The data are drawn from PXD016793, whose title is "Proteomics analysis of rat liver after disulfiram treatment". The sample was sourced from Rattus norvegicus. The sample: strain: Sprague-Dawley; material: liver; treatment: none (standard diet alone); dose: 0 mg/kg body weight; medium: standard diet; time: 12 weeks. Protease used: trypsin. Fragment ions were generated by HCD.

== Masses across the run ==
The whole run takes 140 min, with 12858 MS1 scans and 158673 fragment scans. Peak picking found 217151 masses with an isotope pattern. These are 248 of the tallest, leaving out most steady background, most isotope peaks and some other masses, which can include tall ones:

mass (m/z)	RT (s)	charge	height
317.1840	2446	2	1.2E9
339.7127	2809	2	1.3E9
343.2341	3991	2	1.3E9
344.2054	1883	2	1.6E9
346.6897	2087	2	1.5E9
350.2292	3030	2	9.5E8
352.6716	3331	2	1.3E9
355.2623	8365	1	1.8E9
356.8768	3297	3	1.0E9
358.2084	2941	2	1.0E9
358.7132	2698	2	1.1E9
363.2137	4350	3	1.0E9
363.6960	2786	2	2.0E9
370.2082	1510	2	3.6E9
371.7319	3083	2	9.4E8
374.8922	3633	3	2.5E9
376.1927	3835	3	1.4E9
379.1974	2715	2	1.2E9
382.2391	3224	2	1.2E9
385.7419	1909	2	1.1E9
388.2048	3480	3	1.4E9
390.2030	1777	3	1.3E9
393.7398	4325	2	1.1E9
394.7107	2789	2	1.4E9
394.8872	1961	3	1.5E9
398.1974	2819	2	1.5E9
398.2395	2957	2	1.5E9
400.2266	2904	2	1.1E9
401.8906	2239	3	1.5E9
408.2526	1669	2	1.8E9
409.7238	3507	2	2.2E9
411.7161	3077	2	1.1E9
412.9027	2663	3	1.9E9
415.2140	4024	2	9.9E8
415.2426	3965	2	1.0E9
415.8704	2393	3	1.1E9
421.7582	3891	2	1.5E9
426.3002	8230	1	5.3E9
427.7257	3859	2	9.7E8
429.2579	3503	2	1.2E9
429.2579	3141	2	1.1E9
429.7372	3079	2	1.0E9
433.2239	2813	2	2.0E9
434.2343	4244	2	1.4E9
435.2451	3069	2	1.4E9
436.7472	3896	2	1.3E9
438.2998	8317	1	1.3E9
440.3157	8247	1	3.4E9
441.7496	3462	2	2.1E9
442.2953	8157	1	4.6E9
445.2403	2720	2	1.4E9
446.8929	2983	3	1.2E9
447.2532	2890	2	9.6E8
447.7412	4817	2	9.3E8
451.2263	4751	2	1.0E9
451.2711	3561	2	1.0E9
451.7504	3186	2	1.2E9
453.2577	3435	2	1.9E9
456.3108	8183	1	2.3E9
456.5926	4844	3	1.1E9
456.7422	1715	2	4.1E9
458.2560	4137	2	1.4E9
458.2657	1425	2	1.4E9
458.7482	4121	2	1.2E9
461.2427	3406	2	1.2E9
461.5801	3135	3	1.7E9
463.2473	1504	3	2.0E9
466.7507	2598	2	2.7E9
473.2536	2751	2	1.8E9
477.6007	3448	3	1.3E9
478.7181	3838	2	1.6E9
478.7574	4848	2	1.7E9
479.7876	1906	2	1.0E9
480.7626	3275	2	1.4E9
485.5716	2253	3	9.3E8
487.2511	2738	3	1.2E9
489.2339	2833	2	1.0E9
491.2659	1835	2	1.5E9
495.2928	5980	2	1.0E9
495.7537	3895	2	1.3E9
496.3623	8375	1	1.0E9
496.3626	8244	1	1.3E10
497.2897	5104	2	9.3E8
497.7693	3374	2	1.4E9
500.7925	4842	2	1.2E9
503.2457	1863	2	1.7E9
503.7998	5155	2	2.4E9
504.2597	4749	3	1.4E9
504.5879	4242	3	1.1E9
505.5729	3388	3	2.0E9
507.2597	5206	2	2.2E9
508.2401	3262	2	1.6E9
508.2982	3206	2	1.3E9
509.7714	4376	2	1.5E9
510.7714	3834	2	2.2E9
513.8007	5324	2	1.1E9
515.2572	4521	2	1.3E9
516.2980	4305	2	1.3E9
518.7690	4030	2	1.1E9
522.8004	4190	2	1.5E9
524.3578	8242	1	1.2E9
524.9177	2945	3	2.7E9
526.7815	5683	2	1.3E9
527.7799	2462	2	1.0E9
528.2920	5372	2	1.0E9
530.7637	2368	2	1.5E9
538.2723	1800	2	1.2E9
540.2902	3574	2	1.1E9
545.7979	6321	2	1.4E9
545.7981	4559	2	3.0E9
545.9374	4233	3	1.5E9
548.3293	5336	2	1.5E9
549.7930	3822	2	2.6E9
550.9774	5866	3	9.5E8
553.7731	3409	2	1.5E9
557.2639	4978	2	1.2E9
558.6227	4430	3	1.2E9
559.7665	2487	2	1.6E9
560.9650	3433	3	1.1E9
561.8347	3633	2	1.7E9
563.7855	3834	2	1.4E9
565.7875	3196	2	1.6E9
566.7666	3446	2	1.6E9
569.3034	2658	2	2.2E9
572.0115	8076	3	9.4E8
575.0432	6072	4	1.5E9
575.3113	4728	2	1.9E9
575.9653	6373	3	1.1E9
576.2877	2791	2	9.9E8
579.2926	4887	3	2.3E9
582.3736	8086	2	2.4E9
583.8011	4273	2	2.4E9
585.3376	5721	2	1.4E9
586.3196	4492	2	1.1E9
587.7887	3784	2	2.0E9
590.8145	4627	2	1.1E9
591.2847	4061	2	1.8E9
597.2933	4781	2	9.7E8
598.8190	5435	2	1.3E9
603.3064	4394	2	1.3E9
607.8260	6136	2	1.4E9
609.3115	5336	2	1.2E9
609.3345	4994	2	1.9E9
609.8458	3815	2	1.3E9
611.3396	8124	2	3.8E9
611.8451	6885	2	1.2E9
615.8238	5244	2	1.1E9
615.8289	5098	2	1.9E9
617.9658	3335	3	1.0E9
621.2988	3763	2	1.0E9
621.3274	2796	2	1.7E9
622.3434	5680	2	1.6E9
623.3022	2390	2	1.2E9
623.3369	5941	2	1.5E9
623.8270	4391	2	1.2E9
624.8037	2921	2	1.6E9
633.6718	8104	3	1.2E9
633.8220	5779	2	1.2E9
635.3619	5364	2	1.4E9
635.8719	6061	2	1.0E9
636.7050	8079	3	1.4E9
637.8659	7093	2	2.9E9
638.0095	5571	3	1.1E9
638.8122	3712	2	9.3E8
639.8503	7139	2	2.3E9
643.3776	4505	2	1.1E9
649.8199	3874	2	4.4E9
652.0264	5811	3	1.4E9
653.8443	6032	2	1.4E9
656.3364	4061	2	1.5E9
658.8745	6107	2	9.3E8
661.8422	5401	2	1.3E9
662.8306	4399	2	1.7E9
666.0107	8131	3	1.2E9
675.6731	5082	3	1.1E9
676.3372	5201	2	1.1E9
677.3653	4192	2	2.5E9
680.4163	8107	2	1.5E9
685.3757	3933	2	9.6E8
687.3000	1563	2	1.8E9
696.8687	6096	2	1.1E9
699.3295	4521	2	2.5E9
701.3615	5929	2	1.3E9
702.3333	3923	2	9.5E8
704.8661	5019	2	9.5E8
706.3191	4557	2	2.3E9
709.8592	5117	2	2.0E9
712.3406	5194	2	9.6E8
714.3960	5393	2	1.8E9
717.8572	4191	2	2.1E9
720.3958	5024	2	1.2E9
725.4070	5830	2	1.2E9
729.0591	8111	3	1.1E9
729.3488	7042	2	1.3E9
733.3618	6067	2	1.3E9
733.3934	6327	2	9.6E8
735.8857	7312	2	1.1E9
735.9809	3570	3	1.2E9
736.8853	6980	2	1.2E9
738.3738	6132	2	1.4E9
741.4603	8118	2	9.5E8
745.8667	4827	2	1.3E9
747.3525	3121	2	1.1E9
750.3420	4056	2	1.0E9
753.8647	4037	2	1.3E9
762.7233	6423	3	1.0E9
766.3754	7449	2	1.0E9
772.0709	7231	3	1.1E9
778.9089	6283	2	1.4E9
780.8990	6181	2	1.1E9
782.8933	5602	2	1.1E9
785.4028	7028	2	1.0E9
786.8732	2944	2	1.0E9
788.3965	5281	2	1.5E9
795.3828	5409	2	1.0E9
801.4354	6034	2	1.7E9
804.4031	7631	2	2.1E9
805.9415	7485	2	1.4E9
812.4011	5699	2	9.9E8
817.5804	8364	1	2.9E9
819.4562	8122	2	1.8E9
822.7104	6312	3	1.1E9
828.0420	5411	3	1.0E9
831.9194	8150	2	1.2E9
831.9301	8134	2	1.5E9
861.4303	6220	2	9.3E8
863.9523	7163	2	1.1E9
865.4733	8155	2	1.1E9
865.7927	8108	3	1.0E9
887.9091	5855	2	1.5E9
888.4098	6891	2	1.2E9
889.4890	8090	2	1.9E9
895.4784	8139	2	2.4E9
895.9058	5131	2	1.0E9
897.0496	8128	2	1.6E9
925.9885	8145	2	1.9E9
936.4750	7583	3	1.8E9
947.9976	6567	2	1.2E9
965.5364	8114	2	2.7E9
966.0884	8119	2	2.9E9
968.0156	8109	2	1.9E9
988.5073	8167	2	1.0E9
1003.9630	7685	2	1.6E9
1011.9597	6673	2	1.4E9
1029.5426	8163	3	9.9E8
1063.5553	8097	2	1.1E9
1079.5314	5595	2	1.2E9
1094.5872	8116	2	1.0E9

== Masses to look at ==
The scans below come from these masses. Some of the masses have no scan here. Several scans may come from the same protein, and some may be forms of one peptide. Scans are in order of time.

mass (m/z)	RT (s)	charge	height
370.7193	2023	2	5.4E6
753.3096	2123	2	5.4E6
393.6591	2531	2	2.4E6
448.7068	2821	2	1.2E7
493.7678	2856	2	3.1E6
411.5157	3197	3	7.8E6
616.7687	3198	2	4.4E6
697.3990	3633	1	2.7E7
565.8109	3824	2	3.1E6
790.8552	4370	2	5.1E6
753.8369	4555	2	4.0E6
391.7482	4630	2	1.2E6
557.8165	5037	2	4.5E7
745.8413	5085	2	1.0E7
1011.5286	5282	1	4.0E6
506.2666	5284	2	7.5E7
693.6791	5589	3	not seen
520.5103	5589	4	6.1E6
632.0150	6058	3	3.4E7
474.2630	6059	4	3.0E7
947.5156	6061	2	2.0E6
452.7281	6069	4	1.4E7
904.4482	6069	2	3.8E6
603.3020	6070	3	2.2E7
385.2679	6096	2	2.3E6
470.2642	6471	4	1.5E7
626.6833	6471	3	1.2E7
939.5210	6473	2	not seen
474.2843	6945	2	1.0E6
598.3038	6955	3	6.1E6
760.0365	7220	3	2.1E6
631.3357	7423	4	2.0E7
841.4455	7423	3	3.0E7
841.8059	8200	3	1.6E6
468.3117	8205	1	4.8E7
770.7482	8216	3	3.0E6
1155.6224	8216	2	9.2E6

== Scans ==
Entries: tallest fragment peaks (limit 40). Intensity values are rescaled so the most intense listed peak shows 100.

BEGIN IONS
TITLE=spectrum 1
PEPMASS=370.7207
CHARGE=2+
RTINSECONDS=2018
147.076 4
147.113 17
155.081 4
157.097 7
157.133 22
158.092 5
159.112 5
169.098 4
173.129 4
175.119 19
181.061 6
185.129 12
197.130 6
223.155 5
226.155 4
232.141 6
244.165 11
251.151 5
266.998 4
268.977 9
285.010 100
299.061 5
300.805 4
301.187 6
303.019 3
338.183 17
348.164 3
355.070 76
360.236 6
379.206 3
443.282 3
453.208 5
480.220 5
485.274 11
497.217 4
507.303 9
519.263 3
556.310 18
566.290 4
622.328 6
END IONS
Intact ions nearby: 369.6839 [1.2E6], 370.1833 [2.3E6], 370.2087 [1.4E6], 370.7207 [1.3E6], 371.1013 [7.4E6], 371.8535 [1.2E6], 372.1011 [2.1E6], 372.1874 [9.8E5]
Marked peaks: y1+ (147.113) | y2+ (244.165) | y3+ (301.187) | y5+ (485.274) | y6+ (556.310) | b2+ (185.129) | y2-H2O+ (226.155) | a2+ (157.133)
Top hit: ALAPSGPK
How sure: 98%
From: Xaa-Pro dipeptidase (Pepd, Q5I0D7)

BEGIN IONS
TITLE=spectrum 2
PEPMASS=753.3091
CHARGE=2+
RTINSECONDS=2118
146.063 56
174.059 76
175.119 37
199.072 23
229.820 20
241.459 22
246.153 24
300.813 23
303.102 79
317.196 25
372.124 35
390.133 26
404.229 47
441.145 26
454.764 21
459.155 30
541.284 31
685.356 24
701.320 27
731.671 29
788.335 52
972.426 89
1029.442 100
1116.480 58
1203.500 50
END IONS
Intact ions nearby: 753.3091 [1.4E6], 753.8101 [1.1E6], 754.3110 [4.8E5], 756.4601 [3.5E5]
Marked peaks: y1+ (175.119) | y2+ (246.153) | y3+ (317.196) | y4+ (404.229) | y5+ (541.284) | y6+ (701.320) | y7+ (788.335) | y9+ (972.426) | y10+ (1029.442) | y11+ (1116.480) | y12+ (1203.500) | b1+ (174.059) | b2+ (303.102) | b3+ (390.133) | b3-H2O+ (372.124) | b4-H2O+ (459.155) | a1+ (146.063)
Top hit: (ac)-MESSGPSSC(cam)HSAAR
How sure: 99%
From: Aminopeptidase B (Rnpep, O09175)

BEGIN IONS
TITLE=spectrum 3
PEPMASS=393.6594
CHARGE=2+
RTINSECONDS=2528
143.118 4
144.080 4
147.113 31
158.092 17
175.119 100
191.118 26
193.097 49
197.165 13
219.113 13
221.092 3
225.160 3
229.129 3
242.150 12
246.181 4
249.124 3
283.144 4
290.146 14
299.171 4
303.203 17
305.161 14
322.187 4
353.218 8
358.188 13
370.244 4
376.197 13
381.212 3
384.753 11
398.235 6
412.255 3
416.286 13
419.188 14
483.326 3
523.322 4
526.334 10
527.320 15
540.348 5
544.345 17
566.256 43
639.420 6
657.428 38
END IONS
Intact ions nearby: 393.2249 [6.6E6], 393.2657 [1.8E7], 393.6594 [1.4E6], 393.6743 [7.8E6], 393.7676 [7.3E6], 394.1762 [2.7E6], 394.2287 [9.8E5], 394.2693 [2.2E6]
Marked peaks: none
Top hit: not identified
Several fragments fit a peptide of similar m/z: KLQIGVK [z=2] - y1+ (147.113) | y2+ (246.181) | y3+ (303.203) | b3+ (370.244) | y4+ (416.286) | b4+ (483.326) | b5+ (540.348) | y5+ (544.345) | b6+ (639.420) | y6+ (657.428)

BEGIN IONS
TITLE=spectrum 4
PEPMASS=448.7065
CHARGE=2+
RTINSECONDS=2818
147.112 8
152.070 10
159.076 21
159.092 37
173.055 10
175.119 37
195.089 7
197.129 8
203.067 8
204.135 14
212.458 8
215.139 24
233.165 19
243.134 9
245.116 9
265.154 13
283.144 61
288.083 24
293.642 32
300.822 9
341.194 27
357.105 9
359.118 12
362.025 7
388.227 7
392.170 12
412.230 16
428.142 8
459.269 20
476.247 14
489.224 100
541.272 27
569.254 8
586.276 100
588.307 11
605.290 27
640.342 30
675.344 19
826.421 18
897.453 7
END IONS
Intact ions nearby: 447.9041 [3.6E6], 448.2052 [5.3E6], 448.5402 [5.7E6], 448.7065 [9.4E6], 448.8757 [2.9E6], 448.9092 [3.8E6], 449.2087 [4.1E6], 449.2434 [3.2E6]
Marked peaks: y1+ (175.119) | y3+ (392.170) | y4+ (489.224) | y4++ (245.116) | y5+ (586.276) | y5++ (293.642) | y5-NH3+ (569.254) | a2+ (283.144)
Top hit: FYPPGC(cam)R
How sure: 70%
Alternative assignments: something else (30%)
From: Thiol methyltransferase 1A (Tmt1a, Q3KRE2), if the peptide is right

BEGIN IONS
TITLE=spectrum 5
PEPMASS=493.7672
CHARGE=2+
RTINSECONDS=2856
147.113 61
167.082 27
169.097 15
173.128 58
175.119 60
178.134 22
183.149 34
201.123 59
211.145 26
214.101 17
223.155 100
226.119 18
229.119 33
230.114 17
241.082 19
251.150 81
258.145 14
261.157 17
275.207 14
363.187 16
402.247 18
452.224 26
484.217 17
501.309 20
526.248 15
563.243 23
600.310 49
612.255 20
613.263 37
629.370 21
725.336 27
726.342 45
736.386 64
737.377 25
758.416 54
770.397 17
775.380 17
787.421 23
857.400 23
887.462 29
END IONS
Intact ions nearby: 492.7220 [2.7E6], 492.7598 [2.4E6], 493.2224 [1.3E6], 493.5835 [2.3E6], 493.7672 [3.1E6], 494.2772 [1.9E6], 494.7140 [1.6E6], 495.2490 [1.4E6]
Marked peaks: y1+ (175.119) | y3+ (402.247) | y4+ (501.309) | y5+ (629.370) | y6+ (758.416) | y7+ (887.462) | b2+ (229.119) | a2+ (201.123)
Top hit: VEEQVNLR
How sure: 99%
From: Spectrin beta chain (Sptb, A0A8I6AWM3)

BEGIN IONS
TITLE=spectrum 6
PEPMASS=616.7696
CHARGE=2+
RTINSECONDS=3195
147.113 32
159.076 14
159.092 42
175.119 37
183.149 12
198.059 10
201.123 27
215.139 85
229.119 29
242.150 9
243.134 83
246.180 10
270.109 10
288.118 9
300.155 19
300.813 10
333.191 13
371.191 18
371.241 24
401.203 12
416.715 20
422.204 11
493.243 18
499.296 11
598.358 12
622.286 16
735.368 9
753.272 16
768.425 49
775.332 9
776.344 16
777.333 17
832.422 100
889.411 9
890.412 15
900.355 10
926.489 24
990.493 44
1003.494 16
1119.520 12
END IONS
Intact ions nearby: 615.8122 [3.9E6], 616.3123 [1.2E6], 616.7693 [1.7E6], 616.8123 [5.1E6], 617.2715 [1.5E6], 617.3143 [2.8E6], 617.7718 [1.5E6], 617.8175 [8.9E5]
Marked peaks: y1+ (147.113) | y2+ (333.191) | b6+ (753.272) | b7+ (900.355) | W immonium (159.092)
Top hit: NDHQEEFWK
How sure: 90%
From: Aminopeptidase B (Rnpep, O09175)
Probably co-isolated: IEGTPLEAM(ox)QK [z=2] - b2+ (243.134) | b3+ (300.155) | b4+ (401.203) | y3+ (422.204) | y4+ (493.243) | y5+ (622.286) | y6+ (735.368) | y7+ (832.422) | y9+ (990.493)

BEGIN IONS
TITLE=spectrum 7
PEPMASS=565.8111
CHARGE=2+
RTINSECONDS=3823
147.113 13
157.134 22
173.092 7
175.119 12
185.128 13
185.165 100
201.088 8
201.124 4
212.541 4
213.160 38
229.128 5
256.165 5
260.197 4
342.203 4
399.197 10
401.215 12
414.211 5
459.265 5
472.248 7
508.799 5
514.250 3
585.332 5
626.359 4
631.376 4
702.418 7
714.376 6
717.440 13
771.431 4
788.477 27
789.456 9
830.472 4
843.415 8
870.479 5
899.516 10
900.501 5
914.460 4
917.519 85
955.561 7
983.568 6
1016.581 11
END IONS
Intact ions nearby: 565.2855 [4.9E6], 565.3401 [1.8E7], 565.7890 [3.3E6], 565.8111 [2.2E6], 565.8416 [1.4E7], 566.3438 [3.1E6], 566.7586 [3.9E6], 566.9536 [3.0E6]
Marked peaks: y1+ (175.119) | y5+ (631.376) | y6+ (702.418) | y7+ (830.472) | b8+ (714.376)
Top hit: AGATQALTLER
How sure: 75%
Alternative assignments: something else (25%)
From: Activator of HSP90 ATPase homolog 2 (Ahsa2, A0A8I6ACS3), if the peptide is right
Probably co-isolated: LVEAGRPFIK [z=2] - y1+ (147.113) | b2+ (213.160) | y2+ (260.197) | b3+ (342.203) | b6+ (626.359) | y6+ (717.440) | y7+ (788.477) | b8+ (870.479) | y8+ (917.519) | b9+ (983.568) | y9+ (1016.581)

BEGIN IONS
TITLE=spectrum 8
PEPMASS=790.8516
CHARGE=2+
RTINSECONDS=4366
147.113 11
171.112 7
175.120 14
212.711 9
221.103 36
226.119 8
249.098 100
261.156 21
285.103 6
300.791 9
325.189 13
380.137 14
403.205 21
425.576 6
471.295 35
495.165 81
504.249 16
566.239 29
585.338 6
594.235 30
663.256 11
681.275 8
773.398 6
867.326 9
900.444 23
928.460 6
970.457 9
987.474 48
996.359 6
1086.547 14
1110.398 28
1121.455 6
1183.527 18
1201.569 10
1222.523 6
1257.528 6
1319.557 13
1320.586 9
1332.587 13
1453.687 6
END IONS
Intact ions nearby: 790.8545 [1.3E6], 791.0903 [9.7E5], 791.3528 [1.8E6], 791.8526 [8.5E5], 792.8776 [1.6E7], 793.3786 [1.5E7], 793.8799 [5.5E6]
Marked peaks: y1+ (147.113) | y2+ (261.156) | y4+ (471.295) | y5+ (585.338) | y8+ (900.444) | y9+ (987.474) | y10+ (1086.547) | y11+ (1201.569) | y12+ (1332.587) | b2+ (249.098) | b3+ (380.137) | b4+ (495.165) | b5+ (594.235) | b6+ (681.275) | b8+ (867.326) | b9+ (996.359) | b10+ (1110.398) | y9-NH3+ (970.457) | b6-H2O+ (663.256) | a2+ (221.103) | a5+ (566.239) | internal NPL (325.189)
Top hit: (pyro)-QHMDVSGEENPLNK
How sure: 99%
From: Aminopeptidase B (Rnpep, O09175)

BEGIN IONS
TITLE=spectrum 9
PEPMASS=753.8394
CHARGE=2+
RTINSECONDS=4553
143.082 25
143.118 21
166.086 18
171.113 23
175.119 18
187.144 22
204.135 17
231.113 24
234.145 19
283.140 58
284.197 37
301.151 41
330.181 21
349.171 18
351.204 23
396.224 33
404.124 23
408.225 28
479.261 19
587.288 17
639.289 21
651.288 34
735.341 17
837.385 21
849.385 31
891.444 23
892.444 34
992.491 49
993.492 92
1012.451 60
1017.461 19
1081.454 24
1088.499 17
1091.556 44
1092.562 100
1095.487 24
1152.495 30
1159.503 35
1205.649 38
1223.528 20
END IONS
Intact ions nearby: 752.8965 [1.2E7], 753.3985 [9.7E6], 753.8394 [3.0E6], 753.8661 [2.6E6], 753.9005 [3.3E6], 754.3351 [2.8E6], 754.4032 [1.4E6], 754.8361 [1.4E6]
Marked peaks: y1+ (175.119) | y6+ (735.341) | y7+ (849.385) | y8+ (1012.451) | y9+ (1159.503) | y9-CH4SO+ (1095.487) | b2-H2O+ (231.113) | b3-H2O+ (330.181)
Top hit: FTVM(ox)YNEQMATR
How sure: 90%
From: Thiol methyltransferase 1A (Tmt1a, Q3KRE2)
Probably co-isolated: GILAADESVGTM(ox)GNR [z=2] - b2+ (171.113) | b3+ (284.197) | y6+ (651.288) | y8+ (837.385) | y10+ (1081.454) | y11+ (1152.495) | y12+ (1223.528)

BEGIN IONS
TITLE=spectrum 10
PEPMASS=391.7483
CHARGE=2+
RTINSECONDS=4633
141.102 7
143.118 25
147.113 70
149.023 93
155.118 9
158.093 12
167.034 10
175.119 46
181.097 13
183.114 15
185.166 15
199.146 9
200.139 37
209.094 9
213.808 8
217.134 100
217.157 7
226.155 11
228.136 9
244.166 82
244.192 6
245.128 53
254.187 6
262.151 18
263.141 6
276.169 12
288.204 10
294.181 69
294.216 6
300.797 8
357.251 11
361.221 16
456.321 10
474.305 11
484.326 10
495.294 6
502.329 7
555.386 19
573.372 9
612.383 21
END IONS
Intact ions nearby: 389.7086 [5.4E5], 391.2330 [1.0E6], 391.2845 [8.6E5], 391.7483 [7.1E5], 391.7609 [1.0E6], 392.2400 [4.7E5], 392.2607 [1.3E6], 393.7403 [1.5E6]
Marked peaks: y1+ (175.119) | y2+ (288.204) | y4+ (484.326) | y6+ (612.383) | b3+ (228.136) | b6+ (495.294) | y1-NH3+ (158.093) | a2+ (143.118) | a3+ (200.139)
Top hit: GLGAT(-h2o)LLR
How sure: 55%
Alternative assignments: GIQPVIR (25%); something else (20%)
From: Mitochondrial glutamate carrier 1 (Slc25a22, A0A0G2K5L2) (or a close relative), if the peptide is right

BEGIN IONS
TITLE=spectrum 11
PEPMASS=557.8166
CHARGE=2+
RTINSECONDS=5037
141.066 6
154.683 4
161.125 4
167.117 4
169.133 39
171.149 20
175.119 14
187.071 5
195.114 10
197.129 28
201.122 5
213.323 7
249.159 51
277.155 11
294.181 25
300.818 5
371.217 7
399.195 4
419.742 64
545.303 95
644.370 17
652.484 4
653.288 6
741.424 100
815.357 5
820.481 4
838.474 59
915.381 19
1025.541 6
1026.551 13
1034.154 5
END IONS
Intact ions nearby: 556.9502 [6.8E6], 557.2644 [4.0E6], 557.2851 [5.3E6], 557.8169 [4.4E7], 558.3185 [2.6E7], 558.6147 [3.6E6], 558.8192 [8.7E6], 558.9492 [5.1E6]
Marked peaks: y1+ (175.119) | y5+ (545.303) | y6+ (644.370) | y7+ (741.424) | y7++ (371.217) | y8+ (838.474) | y8++ (419.742) | b2+ (277.155) | a2+ (249.159) | internal PP-CO (167.117) | internal PV-CO (169.133) | internal PP (195.114) | internal PV (197.129) | internal PPV (294.181)
Top hit: LYPPVPSVSR
How sure: 99%
From: Cytochrome P450 4A14 (Cyp4a14, P20817)

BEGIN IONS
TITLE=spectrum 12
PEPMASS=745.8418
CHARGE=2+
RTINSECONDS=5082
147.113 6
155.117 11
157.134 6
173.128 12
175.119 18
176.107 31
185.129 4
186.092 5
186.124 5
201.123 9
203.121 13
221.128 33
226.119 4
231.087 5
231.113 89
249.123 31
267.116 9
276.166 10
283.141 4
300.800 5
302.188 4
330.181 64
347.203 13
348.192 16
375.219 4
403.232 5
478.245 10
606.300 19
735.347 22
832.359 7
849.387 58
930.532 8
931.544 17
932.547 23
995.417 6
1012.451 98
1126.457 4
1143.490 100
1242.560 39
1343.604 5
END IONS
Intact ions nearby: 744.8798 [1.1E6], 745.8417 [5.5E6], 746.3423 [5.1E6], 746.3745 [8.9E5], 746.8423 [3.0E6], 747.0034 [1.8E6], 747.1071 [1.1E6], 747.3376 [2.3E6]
Compared with scan 9, the neutral mass is about 16.00 Da lighter. The peaks in common include scan 9's y1+, y6+, y7+ and y8+. Shifted by that mass: scan 9's y9+ to 1143.490.
Marked peaks: y1+ (175.119) | y2+ (276.166) | y3+ (347.203) | y4+ (478.245) | y5+ (606.300) | y6+ (735.347) | y7+ (849.387) | y8+ (1012.451) | y9+ (1143.490) | y10+ (1242.560) | y11+ (1343.604) | b2+ (249.123) | b3+ (348.192) | y7-NH3+ (832.359) | b2-H2O+ (231.113) | b3-H2O+ (330.181) | a2+ (221.128) | internal TV-CO (173.128) | internal TV (201.123)
Top hit: FTVMYNEQMATR
How sure: 99%
From: Thiol methyltransferase 1A (Tmt1a, Q3KRE2)

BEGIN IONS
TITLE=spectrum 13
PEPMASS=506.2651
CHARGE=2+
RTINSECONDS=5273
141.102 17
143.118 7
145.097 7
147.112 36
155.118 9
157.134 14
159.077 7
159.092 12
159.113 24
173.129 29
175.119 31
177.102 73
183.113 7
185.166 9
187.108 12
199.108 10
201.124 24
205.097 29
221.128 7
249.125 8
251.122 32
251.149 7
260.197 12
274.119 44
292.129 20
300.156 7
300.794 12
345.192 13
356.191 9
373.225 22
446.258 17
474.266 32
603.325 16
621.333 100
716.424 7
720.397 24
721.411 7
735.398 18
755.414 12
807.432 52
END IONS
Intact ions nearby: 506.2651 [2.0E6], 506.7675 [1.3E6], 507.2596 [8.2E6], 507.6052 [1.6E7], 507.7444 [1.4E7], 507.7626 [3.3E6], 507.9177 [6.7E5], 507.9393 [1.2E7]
Marked peaks: y1+ (175.119) | y4+ (474.266) | y5+ (621.333) | y6+ (720.397) | y7+ (807.432) | b2+ (205.097) | b3+ (292.129) | y3-NH3+ (356.191) | y5-H2O+ (603.325) | b3-H2O+ (274.119) | a2+ (177.102) | internal SV-CO (159.113) | internal SV (187.108) | internal TP (199.108) | internal FT-CO (221.128) | internal FT (249.125) | internal TPT (300.156)
Top hit: GFSVFTPTR
How sure: 99%
From: Cytochrome P450 4A14 (Cyp4a14, P20817)

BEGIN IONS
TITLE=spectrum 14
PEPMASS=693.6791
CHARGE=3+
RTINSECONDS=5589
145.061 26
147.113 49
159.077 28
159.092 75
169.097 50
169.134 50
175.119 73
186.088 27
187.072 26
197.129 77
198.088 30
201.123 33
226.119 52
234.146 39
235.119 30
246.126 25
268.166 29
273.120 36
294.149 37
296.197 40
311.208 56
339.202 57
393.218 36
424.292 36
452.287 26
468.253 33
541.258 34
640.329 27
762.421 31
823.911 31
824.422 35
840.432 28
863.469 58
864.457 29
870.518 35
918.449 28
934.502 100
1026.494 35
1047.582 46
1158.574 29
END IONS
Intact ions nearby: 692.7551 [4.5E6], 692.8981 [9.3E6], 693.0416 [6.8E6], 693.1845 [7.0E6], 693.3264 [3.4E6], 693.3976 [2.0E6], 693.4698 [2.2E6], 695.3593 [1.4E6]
Marked peaks: y1+ (175.119) | y7+ (840.432) | y8+ (1026.494) | y13++ (823.911) | y2-NH3+ (273.120) | W immonium (159.092)
Top hit: FPSTPSHWLWGHDLKDR
How sure: 90%
From: Cytochrome P450 4A14 (Cyp4a14, P20817)
Probably co-isolated: LGPALATGNVVVM(ox)K [z=2] - y1+ (147.113) | b3+ (268.166) | y2+ (294.149) | b4+ (339.202) | y3+ (393.218) | b5+ (452.287) | y7+ (762.421) | y8+ (863.469) | y9+ (934.502) | y10+ (1047.582)

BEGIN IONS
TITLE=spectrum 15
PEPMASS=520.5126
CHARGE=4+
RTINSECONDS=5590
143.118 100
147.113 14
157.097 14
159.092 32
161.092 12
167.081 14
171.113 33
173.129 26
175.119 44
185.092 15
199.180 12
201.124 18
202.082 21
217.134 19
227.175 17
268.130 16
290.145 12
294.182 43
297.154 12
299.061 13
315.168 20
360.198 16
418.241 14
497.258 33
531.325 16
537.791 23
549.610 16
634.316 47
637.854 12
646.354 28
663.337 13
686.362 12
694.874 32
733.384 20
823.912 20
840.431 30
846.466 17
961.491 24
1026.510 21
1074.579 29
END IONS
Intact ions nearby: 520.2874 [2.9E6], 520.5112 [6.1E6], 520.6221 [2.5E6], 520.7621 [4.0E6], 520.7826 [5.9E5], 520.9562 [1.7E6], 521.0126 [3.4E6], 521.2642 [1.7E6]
The same neutral mass as scan 14, at another charge and at about the same time. Recurring here: that scan's y1+, y7+, y8+ and y13++.
Marked peaks: y1+ (175.119) | y2+ (290.145) | y3+ (418.241) | y4+ (531.325) | y5+ (646.354) | y7+ (840.431) | y8+ (1026.510) | y10++ (663.337) | y13++ (823.912) | y13+++ (549.610) | y5-NH3++ (315.168) | a2+ (217.134) | W immonium (159.092)
Top hit: FPSTPSHWLWGHDLKDR
How sure: 99%
From: Cytochrome P450 4A14 (Cyp4a14, P20817)
Probably co-isolated: AVNSILDLVHHANR [z=3] - b2+ (171.113) | y3+ (360.198) | y4+ (497.258) | y5+ (634.316) | y6+ (733.384) | y7+ (846.466) | y8+ (961.491) | y9+ (1074.579)

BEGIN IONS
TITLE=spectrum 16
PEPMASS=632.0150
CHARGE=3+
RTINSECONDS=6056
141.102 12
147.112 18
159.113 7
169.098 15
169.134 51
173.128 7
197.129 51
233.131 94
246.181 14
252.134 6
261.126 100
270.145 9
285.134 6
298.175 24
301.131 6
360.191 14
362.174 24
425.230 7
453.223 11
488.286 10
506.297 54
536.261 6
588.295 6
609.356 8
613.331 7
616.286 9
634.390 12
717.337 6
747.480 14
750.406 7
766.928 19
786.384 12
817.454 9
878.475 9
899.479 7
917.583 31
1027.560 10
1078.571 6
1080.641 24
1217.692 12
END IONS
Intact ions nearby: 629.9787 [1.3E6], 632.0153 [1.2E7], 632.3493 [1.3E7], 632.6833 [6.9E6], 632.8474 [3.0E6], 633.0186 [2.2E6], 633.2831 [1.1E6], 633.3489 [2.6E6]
Marked peaks: y1+ (147.112) | y2+ (246.181) | y4+ (506.297) | y5+ (634.390) | y6+ (747.480) | y8+ (917.583) | y9+ (1080.641) | y10+ (1217.692) | y10++ (609.356) | y13++ (766.928) | y14++ (817.454) | b2+ (261.126) | b3+ (362.174) | y4-H2O+ (488.286) | b2-CH4SO+ (197.129) | b3-CH4SO+ (298.175) | b6-CH4SO+ (613.331) | a2+ (233.131) | internal PA-CO (141.102) | internal PA (169.098) | internal TPA-H2O (252.134) | internal TPA (270.145) | internal FH (285.134) | internal HY (301.131) | internal PYV (360.191) | internal PAFH (453.223) | internal PAFHY (616.286)
Top hit: M(ox)LTPAFHYGILKPYVK
How sure: 99%
From: Cytochrome P450 4A14 (Cyp4a14, P20817)

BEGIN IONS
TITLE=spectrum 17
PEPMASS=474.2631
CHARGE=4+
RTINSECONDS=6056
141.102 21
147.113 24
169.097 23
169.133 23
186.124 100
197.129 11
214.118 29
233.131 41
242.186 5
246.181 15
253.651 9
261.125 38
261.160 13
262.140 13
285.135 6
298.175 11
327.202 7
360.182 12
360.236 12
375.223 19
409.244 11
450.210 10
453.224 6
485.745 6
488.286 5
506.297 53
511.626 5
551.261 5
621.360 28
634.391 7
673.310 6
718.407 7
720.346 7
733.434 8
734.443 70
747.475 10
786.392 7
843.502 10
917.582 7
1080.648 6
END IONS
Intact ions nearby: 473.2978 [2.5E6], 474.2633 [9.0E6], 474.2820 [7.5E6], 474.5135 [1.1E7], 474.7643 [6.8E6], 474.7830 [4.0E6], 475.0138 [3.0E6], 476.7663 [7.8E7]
The same neutral mass as scan 16, at another charge and at about the same time. The peaks in common include scan 16's b2+, y1+, y2+, y4+, y5+, y6+, y8+ and y9+.
Marked peaks: y1+ (147.113) | y2+ (246.181) | y3+ (409.244) | y4+ (506.297) | y4++ (253.651) | y5+ (634.391) | y6+ (747.475) | y8+ (917.582) | y9+ (1080.648) | y12++ (718.407) | y13+++ (511.626) | b2+ (261.125) | y4-H2O+ (488.286) | b2-CH4SO+ (197.129) | b3-CH4SO+ (298.175) | a2+ (233.131) | internal PAFH (453.224) | internal PAFHYG (673.310)
Top hit: M(ox)LTPAFHYGILKPYVK
How sure: 99%
From: Cytochrome P450 4A14 (Cyp4a14, P20817)

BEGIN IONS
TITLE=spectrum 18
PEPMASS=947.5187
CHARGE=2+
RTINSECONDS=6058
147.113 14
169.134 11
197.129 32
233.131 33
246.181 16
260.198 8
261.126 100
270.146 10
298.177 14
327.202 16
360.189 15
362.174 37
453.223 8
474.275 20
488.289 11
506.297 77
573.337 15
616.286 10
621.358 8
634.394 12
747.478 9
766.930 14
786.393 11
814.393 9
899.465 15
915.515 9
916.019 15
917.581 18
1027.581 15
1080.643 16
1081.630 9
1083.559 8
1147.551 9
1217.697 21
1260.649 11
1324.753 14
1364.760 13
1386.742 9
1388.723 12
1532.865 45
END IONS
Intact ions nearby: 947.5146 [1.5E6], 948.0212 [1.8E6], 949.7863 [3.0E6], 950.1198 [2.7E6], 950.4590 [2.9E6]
The same neutral mass as scan 16, in a different charge state and at about the same time. The peaks in common include that scan's y2+, y4+, y5+, y6+, y8+, y9+, y10+ and y13++.
Marked peaks: y1+ (147.113) | y2+ (246.181) | y4+ (506.297) | y5+ (634.394) | y6+ (747.478) | y8+ (917.581) | y9+ (1080.643) | y10+ (1217.697) | y11+ (1364.760) | y13+ (1532.865) | y13++ (766.930) | b2+ (261.126) | b3+ (362.174) | b7+ (814.393) | b10+ (1147.551) | b11+ (1260.649) | b12+ (1388.723) | y4-H2O+ (488.289) | b2-CH4SO+ (197.129) | b3-CH4SO+ (298.177) | b10-CH4SO+ (1083.559) | a2+ (233.131) | a7+ (786.393) | precursor-CH4SO++ (915.515) | internal TPA (270.146) | internal PYV (360.189) | internal PAFH (453.223) | internal PAFHY (616.286) | precursor-CH4SO++ isotope (916.019)
Top hit: M(ox)LTPAFHYGILKPYVK
How sure: 99%
From: Cytochrome P450 4A14 (Cyp4a14, P20817)

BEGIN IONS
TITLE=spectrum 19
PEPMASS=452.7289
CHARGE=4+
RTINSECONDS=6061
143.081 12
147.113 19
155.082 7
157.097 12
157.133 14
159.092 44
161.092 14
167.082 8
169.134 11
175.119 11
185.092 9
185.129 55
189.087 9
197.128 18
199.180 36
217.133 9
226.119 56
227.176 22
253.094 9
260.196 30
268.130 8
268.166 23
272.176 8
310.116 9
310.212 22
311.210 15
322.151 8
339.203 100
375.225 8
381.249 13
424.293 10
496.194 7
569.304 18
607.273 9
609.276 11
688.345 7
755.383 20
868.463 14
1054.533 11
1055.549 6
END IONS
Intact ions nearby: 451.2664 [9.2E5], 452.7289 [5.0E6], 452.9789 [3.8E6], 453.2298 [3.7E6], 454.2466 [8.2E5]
Compared with scan 14, the neutral mass is about 271.13 Da lighter. Shifted by that mass, divided by the ion's charge: scan 14's y7+ to 569.304 (y5+ here), y8+ to 755.383 (y6+ here), y13++ to 688.345 (y11++ here).
Marked peaks: y1+ (147.113) | y2+ (260.196) | y3+ (375.225) | y5+ (569.304) | y6+ (755.383) | y7+ (868.463) | y8+ (1054.533) | y11++ (688.345) | a2+ (217.133) | internal GHD (310.116) | internal PSH (322.151) | internal WGHD (496.194) | W immonium (159.092)
Top hit: FPSTPSHWLWGHDLK
How sure: 99%
From: Cytochrome P450 4A14 (Cyp4a14, P20817)

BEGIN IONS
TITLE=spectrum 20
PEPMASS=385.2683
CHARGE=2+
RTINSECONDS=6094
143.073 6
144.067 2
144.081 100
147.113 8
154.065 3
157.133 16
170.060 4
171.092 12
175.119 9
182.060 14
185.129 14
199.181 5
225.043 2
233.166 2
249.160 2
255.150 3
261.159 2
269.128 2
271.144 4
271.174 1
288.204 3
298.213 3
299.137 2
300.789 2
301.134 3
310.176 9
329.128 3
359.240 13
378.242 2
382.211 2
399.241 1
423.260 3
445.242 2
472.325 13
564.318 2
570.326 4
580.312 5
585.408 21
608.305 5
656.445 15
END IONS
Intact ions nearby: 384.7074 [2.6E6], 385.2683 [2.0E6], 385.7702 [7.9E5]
Marked peaks: y1+ (175.119) | y2+ (288.204) | y3+ (359.240) | y4+ (472.325) | y5+ (585.408) | y6+ (656.445) | b2+ (185.129) | b3+ (298.213) | y2-NH3+ (271.174) | a2+ (157.133)
Top hit: LAILALR
How sure: 95%
From: Thiol methyltransferase 1A (Tmt1a, Q3KRE2)

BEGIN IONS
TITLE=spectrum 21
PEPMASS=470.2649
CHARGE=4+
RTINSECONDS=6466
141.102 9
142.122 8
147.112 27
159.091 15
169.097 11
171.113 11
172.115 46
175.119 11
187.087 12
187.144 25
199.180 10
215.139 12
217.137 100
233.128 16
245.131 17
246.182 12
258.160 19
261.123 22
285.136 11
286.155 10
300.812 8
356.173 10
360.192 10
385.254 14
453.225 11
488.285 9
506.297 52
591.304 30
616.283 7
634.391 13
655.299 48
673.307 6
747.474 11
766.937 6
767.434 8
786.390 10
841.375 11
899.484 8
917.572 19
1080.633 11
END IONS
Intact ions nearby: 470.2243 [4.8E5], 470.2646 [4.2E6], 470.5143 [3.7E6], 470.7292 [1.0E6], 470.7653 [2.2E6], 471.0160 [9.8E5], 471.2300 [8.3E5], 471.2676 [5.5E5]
Against scan 18, the neutral mass is about 15.99 Da lighter. The peaks in common include scan 18's y1+, y2+, y4+, y5+, y6+, y8+, y9+ and y13++. Moved by the same mass: scan 18's b2+ to 245.131.
Marked peaks: y1+ (147.112) | y2+ (246.182) | y4+ (506.297) | y5+ (634.391) | y6+ (747.474) | y8+ (917.572) | y9+ (1080.633) | y13++ (766.937) | b2+ (245.131) | y4-H2O+ (488.285) | a2+ (217.137) | internal AFH (356.173) | internal PYV (360.192) | internal PAFH (453.225) | internal PAFHY (616.283) | internal PAFHYG (673.307) | y13++ isotope (767.434)
Top hit: MLTPAFHYGILKPYVK
How sure: 99%
From: Cytochrome P450 4A14 (Cyp4a14, P20817)

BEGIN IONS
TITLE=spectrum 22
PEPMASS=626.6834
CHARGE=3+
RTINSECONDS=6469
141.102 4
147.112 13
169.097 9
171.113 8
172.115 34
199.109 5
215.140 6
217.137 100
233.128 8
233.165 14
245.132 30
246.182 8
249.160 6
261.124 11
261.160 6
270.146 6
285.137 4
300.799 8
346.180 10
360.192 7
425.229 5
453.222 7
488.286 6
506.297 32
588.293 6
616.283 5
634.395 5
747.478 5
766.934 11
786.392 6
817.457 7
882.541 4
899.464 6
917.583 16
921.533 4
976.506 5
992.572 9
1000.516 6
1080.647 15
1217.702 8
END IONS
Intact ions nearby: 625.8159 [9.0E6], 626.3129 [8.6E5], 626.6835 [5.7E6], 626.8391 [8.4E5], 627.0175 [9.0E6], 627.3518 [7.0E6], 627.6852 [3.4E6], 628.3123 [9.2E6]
The same neutral mass as scan 21, in a different charge state and at about the same time. Recurring here: scan 21's y1+, y2+, y4+, y5+, y6+, y8+, y9+ and y13++.
Marked peaks: y1+ (147.112) | y2+ (246.182) | y4+ (506.297) | y5+ (634.395) | y6+ (747.478) | y8+ (917.583) | y9+ (1080.647) | y10+ (1217.702) | y13++ (766.934) | y14++ (817.457) | b2+ (245.132) | b3+ (346.180) | y4-H2O+ (488.286) | a2+ (217.137) | internal PA-CO (141.102) | internal PA (169.097) | internal GI (171.113) | internal TP (199.109) | internal LT (215.140) | internal PY-CO (233.128) | internal PY (261.124) | internal TPA (270.146) | internal FH (285.137) | internal PYV (360.192) | internal PAFH (453.222)
Top hit: MLTPAFHYGILKPYVK
How sure: 99%
From: Cytochrome P450 4A14 (Cyp4a14, P20817)

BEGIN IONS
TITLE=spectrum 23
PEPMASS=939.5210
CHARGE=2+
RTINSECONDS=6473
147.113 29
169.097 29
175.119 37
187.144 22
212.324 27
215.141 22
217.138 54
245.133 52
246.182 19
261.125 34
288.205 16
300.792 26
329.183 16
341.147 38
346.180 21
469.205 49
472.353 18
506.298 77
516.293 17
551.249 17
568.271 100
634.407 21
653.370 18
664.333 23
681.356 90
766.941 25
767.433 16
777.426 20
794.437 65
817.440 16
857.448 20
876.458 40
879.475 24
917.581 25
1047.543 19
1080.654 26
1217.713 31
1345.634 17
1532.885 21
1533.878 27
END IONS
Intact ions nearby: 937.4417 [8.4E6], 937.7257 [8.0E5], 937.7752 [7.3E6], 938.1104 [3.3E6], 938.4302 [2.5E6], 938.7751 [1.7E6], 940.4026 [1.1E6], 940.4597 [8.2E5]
Same neutral mass as scan 22, in a different charge state and at about the same time. The peaks in common include that scan's b3+, y1+, y2+, y4+, y8+, y9+, y10+ and y13++.
Marked peaks: y1+ (147.113) | y2+ (246.182) | y4+ (506.298) | y8+ (917.581) | y9+ (1080.654) | y10+ (1217.713) | y13+ (1532.885) | y13++ (766.941) | b2+ (245.133) | b3+ (346.180) | a2+ (217.138) | y13+ isotope (1533.878)
Top hit: MLTPAFHYGILKPYVK
How sure: 99%
From: Cytochrome P450 4A14 (Cyp4a14, P20817)

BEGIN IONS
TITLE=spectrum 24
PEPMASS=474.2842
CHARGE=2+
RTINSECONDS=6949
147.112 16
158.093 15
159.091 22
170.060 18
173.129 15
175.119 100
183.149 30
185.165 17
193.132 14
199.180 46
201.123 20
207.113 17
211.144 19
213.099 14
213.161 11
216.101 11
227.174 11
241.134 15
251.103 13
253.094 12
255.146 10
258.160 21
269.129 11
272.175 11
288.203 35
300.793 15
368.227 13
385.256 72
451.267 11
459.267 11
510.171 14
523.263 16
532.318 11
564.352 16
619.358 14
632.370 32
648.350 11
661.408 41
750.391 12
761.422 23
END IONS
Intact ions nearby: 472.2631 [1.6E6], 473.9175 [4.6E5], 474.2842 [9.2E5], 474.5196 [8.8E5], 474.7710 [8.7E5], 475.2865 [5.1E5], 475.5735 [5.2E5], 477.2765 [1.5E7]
Marked peaks: none
Top hit: unknown

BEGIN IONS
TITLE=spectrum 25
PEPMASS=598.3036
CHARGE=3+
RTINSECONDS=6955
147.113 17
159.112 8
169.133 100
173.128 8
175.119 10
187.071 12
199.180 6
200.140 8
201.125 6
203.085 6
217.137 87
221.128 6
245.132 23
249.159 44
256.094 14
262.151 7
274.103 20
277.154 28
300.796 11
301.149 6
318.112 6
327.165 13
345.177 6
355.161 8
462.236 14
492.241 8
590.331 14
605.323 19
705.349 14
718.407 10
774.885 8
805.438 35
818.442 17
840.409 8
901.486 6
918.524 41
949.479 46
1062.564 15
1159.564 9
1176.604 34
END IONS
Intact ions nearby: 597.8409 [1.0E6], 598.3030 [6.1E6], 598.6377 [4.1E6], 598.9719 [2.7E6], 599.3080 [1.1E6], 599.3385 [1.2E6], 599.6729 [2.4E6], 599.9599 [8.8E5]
Marked peaks: y1+ (147.113) | y3+ (462.236) | y4+ (590.331) | y5+ (705.349) | y6+ (818.442) | y7+ (949.479) | y8+ (1062.564) | y9+ (1176.604) | y13++ (774.885) | y14++ (840.409) | b2+ (245.132) | y9-NH3+ (1159.564) | a2+ (217.137) | internal AD (187.071) | internal MA (203.085) | internal ADS-H2O (256.094) | internal ADS (274.103) | internal SVN (301.149) | internal MAD (318.112)
Top hit: IMADSVNIMLDKWEK
How sure: 99%
From: Cytochrome P450 4A14 (Cyp4a14, P20817)
Probably co-isolated: LYLSLLTESR [z=2] - y1+ (175.119) | y2+ (262.151) | b2+ (277.154) | y4+ (492.241) | y5+ (605.323) | y6+ (718.407) | y7+ (805.438) | y8+ (918.524)

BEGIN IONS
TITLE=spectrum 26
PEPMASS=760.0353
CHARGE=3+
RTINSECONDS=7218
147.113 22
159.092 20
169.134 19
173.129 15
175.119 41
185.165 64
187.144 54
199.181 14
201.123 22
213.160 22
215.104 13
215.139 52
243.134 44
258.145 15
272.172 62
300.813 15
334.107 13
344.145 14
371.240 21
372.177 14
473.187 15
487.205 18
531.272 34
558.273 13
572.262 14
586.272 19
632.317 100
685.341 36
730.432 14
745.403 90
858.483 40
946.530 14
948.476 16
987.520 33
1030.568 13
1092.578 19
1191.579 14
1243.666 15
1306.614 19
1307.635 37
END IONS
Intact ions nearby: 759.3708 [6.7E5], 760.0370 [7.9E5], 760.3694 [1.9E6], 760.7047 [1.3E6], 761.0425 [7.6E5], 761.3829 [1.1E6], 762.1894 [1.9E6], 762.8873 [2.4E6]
Marked peaks: y1+ (175.119) | y2+ (272.172) | y3+ (371.240) | y4+ (531.272) | y5+ (632.317) | y6+ (745.403) | y7+ (858.483) | y8+ (987.520) | y10+ (1191.579) | b2+ (243.134) | b3+ (372.177) | b4+ (487.205) | b5+ (586.272) | b6+ (685.341) | a2+ (215.139) | a5+ (558.273) | internal VT-CO (173.129) | internal VT (201.123) | internal DV (215.104) | internal GM(ox)E (334.107) | internal EDV (344.145) | internal EEDV (473.187)
Top hit: IEEDVVVTDSGM(ox)ELLTC(cam)VPR
How sure: 99%
From: Xaa-Pro dipeptidase (Pepd, Q5I0D7)

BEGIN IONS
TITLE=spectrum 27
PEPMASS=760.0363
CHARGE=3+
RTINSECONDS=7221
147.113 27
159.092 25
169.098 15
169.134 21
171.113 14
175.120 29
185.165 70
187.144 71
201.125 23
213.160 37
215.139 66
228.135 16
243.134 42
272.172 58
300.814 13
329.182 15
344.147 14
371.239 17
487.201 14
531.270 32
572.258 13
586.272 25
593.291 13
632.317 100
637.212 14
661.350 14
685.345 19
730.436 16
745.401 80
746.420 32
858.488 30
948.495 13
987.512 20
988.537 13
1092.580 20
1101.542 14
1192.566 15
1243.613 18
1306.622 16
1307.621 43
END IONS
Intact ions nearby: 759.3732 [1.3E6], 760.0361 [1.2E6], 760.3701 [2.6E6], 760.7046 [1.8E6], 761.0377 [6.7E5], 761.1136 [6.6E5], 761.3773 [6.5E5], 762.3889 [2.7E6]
The same precursor as scan 26 and at about the same time. Shared peaks include scan 26's b6+, y1+, y2+, y3+, y4+, y5+, y6+ and y7+.
Marked peaks: y1+ (175.120) | y2+ (272.172) | y3+ (371.239) | y4+ (531.270) | y5+ (632.317) | y6+ (745.401) | y7+ (858.488) | b2+ (243.134) | b4+ (487.201) | b5+ (586.272) | b6+ (685.345) | a2+ (215.139) | internal VT (201.125) | internal EDV (344.147)
Top hit: IEEDVVVTDSGM(ox)ELLTC(cam)VPR
How sure: 99%
From: Xaa-Pro dipeptidase (Pepd, Q5I0D7)

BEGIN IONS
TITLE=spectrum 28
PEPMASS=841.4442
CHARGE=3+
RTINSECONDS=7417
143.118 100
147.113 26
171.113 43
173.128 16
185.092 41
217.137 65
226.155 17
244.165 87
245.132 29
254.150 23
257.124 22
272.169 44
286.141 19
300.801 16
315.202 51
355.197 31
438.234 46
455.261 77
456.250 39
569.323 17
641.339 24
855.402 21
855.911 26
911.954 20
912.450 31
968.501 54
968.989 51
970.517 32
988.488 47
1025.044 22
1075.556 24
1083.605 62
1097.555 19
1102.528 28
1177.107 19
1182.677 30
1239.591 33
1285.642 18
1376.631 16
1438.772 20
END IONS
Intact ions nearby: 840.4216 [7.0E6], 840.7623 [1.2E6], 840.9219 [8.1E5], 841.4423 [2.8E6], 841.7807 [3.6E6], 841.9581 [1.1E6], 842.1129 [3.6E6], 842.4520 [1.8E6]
Marked peaks: y1+ (147.113) | y2+ (244.165) | y4+ (455.261) | y5+ (641.339) | y8+ (988.488) | y9+ (1102.528) | y10+ (1239.591) | y11+ (1376.631) | y14++ (855.402) | y15++ (911.954) | y16++ (968.501) | y17++ (1025.044) | y18++ (1075.556) | b2+ (171.113) | y2-H2O+ (226.155) | y4-NH3+ (438.234) | b3-H2O+ (254.150) | b4-H2O+ (355.197) | b5-H2O+ (456.250) | b6-H2O+ (569.323) | a2+ (143.118) | internal PS (185.092) | y14++ isotope (855.911) | y15++ isotope (912.450)
Top hit: GITTTILIYGLHHNPSYWPNPK
How sure: 99%
From: Cytochrome P450 4A14 (Cyp4a14, P20817)

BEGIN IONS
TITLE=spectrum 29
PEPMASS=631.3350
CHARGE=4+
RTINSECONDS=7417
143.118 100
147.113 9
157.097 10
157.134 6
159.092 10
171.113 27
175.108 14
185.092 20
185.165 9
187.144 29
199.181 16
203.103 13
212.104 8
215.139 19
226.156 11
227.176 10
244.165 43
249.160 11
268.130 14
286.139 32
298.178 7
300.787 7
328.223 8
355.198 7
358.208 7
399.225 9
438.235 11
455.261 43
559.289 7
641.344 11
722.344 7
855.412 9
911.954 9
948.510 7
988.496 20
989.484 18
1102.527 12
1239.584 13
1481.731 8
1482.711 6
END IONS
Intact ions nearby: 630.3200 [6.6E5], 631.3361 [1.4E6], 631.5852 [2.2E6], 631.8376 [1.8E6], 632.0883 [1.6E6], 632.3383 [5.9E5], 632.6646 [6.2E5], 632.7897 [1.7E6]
Same neutral mass as scan 28, in a different charge state and at about the same time. Recurring here: scan 28's y2+, y4+, y5+, y8+, y9+, y10+, y14++ and y15++.
Marked peaks: y1+ (147.113) | y2+ (244.165) | y3+ (358.208) | y4+ (455.261) | y5+ (641.344) | y8+ (988.496) | y9+ (1102.527) | y10+ (1239.584) | y14++ (855.412) | y15++ (911.954) | b2+ (171.113) | y2-H2O+ (226.156) | y4-NH3+ (438.235) | b4-H2O+ (355.198) | a2+ (143.118) | internal PS-CO (157.097) | internal TT-CO (175.108) | internal PS (185.092) | internal IT-CO (187.144) | internal IL-CO (199.181) | internal TT (203.103) | internal NP (212.104) | internal IT (215.139) | internal IL (227.176) | internal TIL (328.223) | W immonium (159.092)
Top hit: GITTTILIYGLHHNPSYWPNPK
How sure: 99%
From: Cytochrome P450 4A14 (Cyp4a14, P20817)

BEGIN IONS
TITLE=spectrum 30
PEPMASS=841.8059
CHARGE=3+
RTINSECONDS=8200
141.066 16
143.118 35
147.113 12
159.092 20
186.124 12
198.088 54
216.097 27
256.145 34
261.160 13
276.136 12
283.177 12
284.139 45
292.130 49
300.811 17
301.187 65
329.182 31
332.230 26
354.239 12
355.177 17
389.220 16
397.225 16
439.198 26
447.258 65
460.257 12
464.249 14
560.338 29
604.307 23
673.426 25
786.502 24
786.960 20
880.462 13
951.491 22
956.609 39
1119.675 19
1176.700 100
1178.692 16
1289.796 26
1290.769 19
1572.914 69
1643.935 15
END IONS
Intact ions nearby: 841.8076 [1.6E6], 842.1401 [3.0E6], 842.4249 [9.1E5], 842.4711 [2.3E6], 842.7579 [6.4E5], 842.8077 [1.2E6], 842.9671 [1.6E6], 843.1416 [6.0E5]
Marked peaks: y1+ (147.113) | y3+ (332.230) | y4+ (447.258) | y5+ (560.338) | y6+ (673.426) | y7+ (786.502) | y9+ (956.609) | y10+ (1119.675) | y11+ (1176.700) | y12+ (1289.796) | y14+ (1572.914) | y14++ (786.960) | y15+ (1643.935) | b3+ (216.097) | b4+ (329.182) | b8+ (880.462) | b9+ (951.491) | b2-H2O+ (141.066) | b3-H2O+ (198.088) | a4+ (301.187) | internal GK (186.124) | internal PW-CO (256.145) | internal FL (261.160) | internal QF (276.136) | internal PW (284.139) | internal YQ (292.130) | internal APW (355.177) | internal QFL (389.220) | internal PWI (397.225) | internal YQF (439.198) | internal QFLA (460.257) | W immonium (159.092)
Top hit: ASGIYQFLAPWIGYGLLLLN(deam)GKK
How sure: 99%
From: Cytochrome P450 4A14 (Cyp4a14, P20817)

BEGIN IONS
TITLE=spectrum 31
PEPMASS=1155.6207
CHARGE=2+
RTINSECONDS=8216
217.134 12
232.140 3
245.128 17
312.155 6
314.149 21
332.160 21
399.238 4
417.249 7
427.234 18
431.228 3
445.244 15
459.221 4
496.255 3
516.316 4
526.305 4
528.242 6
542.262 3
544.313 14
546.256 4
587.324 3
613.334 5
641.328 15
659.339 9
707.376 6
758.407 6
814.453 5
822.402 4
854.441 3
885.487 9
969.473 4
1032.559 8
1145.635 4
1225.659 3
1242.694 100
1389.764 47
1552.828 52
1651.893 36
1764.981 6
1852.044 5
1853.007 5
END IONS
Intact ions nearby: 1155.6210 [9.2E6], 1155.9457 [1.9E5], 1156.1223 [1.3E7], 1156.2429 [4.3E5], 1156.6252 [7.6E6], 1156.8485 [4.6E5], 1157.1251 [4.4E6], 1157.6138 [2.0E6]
Marked peaks: y2+ (232.140) | y5+ (587.324) | y7+ (814.453) | y8+ (885.487) | y9+ (1032.559) | y10+ (1145.635) | y11+ (1242.694) | y12+ (1389.764) | y13+ (1552.828) | y14+ (1651.893) | y15+ (1764.981) | b3+ (312.155) | b4+ (459.221) | b5+ (546.256) | b6+ (659.339) | b7+ (758.407) | y11-NH3+ (1225.659) | y11-NH3++ (613.334) | b5-H2O+ (528.242) | b6-H2O+ (641.328) | a4+ (431.228) | internal PF-CO (217.134) | internal PF (245.128) | internal PFS-H2O (314.149) | internal PFS (332.160) | internal PFSI (445.244) | internal PFSIV (544.313) | internal PFSIVY (707.376)
Top hit: DVPFSIVYFPLFANLNQLGR
How sure: 99%
From: Mitochondrial glutamate carrier 1 (Slc25a22, A0A0G2K5L2)

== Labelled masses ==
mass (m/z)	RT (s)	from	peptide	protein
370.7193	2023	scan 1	ALAPSGPK	Pepd
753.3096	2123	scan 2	(ac)-MESSGPSSC(cam)HSAAR	Rnpep
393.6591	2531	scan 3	unlabelled	-
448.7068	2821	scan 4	FYPPGC(cam)R (uncertain)	Tmt1a, if the peptide is right
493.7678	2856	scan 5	VEEQVNLR	Sptb
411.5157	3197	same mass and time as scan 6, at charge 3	NDHQEEFWK	Rnpep
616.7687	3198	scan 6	NDHQEEFWK	Rnpep
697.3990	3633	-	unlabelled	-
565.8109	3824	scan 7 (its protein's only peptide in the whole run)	AGATQALTLER (uncertain)	Ahsa2, if the peptide is right (rests on one peptide)
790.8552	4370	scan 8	(pyro)-QHMDVSGEENPLNK	Rnpep
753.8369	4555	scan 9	FTVM(ox)YNEQMATR	Tmt1a
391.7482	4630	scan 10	GLGAT(-h2o)LLR (uncertain)	Slc25a22 (or a close relative), if the peptide is right
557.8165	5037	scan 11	LYPPVPSVSR	Cyp4a14
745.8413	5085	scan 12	FTVMYNEQMATR	Tmt1a
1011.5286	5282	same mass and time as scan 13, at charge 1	GFSVFTPTR	Cyp4a14
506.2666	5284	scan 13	GFSVFTPTR	Cyp4a14
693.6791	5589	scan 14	FPSTPSHWLWGHDLKDR	Cyp4a14
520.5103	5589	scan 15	FPSTPSHWLWGHDLKDR	Cyp4a14
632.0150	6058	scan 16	M(ox)LTPAFHYGILKPYVK	Cyp4a14
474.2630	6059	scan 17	M(ox)LTPAFHYGILKPYVK	Cyp4a14
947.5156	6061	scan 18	M(ox)LTPAFHYGILKPYVK	Cyp4a14
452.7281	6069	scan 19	FPSTPSHWLWGHDLK	Cyp4a14
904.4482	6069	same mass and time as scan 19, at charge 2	FPSTPSHWLWGHDLK	Cyp4a14
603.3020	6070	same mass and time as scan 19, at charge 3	FPSTPSHWLWGHDLK	Cyp4a14
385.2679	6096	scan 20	LAILALR	Tmt1a
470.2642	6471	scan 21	MLTPAFHYGILKPYVK	Cyp4a14
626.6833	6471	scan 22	MLTPAFHYGILKPYVK	Cyp4a14
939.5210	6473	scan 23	MLTPAFHYGILKPYVK	Cyp4a14
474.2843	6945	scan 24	unlabelled	-
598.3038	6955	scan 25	IMADSVNIMLDKWEK	Cyp4a14
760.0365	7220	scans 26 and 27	IEEDVVVTDSGM(ox)ELLTC(cam)VPR	Pepd
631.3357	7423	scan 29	GITTTILIYGLHHNPSYWPNPK	Cyp4a14
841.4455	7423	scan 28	GITTTILIYGLHHNPSYWPNPK	Cyp4a14
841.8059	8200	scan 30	ASGIYQFLAPWIGYGLLLLN(deam)GKK	Cyp4a14
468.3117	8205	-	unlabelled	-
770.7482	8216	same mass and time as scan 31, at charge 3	DVPFSIVYFPLFANLNQLGR	Slc25a22
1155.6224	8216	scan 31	DVPFSIVYFPLFANLNQLGR	Slc25a22

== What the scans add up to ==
- Scans 1, 26 and 27: 2 peptides of Xaa-Pro dipeptidase (Pepd, Q5I0D7). These scans cover residues 451-470 and 485-492 of its 492 residues.
- Scans 2, 6 and 8: 3 peptides of Aminopeptidase B (Rnpep, O09175). These scans cover residues 1-14, 381-394 and 582-590 of its 650 residues.
- Scans 9, 12 and 20: 2 peptides of Thiol methyltransferase 1A (Tmt1a, Q3KRE2). These scans cover residues 3-9 and 43-54 of its 252 residues. Scan 4 may belong here too.
- Scans 11, 13, 14, 15, 16, 17, 18, 19, 21, 22, 23, 25, 28, 29 and 30: 8 peptides of Cytochrome P450 4A14 (Cyp4a14, P20817). These scans cover residues 2-10, 51-67, 113-135, 142-172, 379-388 and 405-426 of its 507 residues.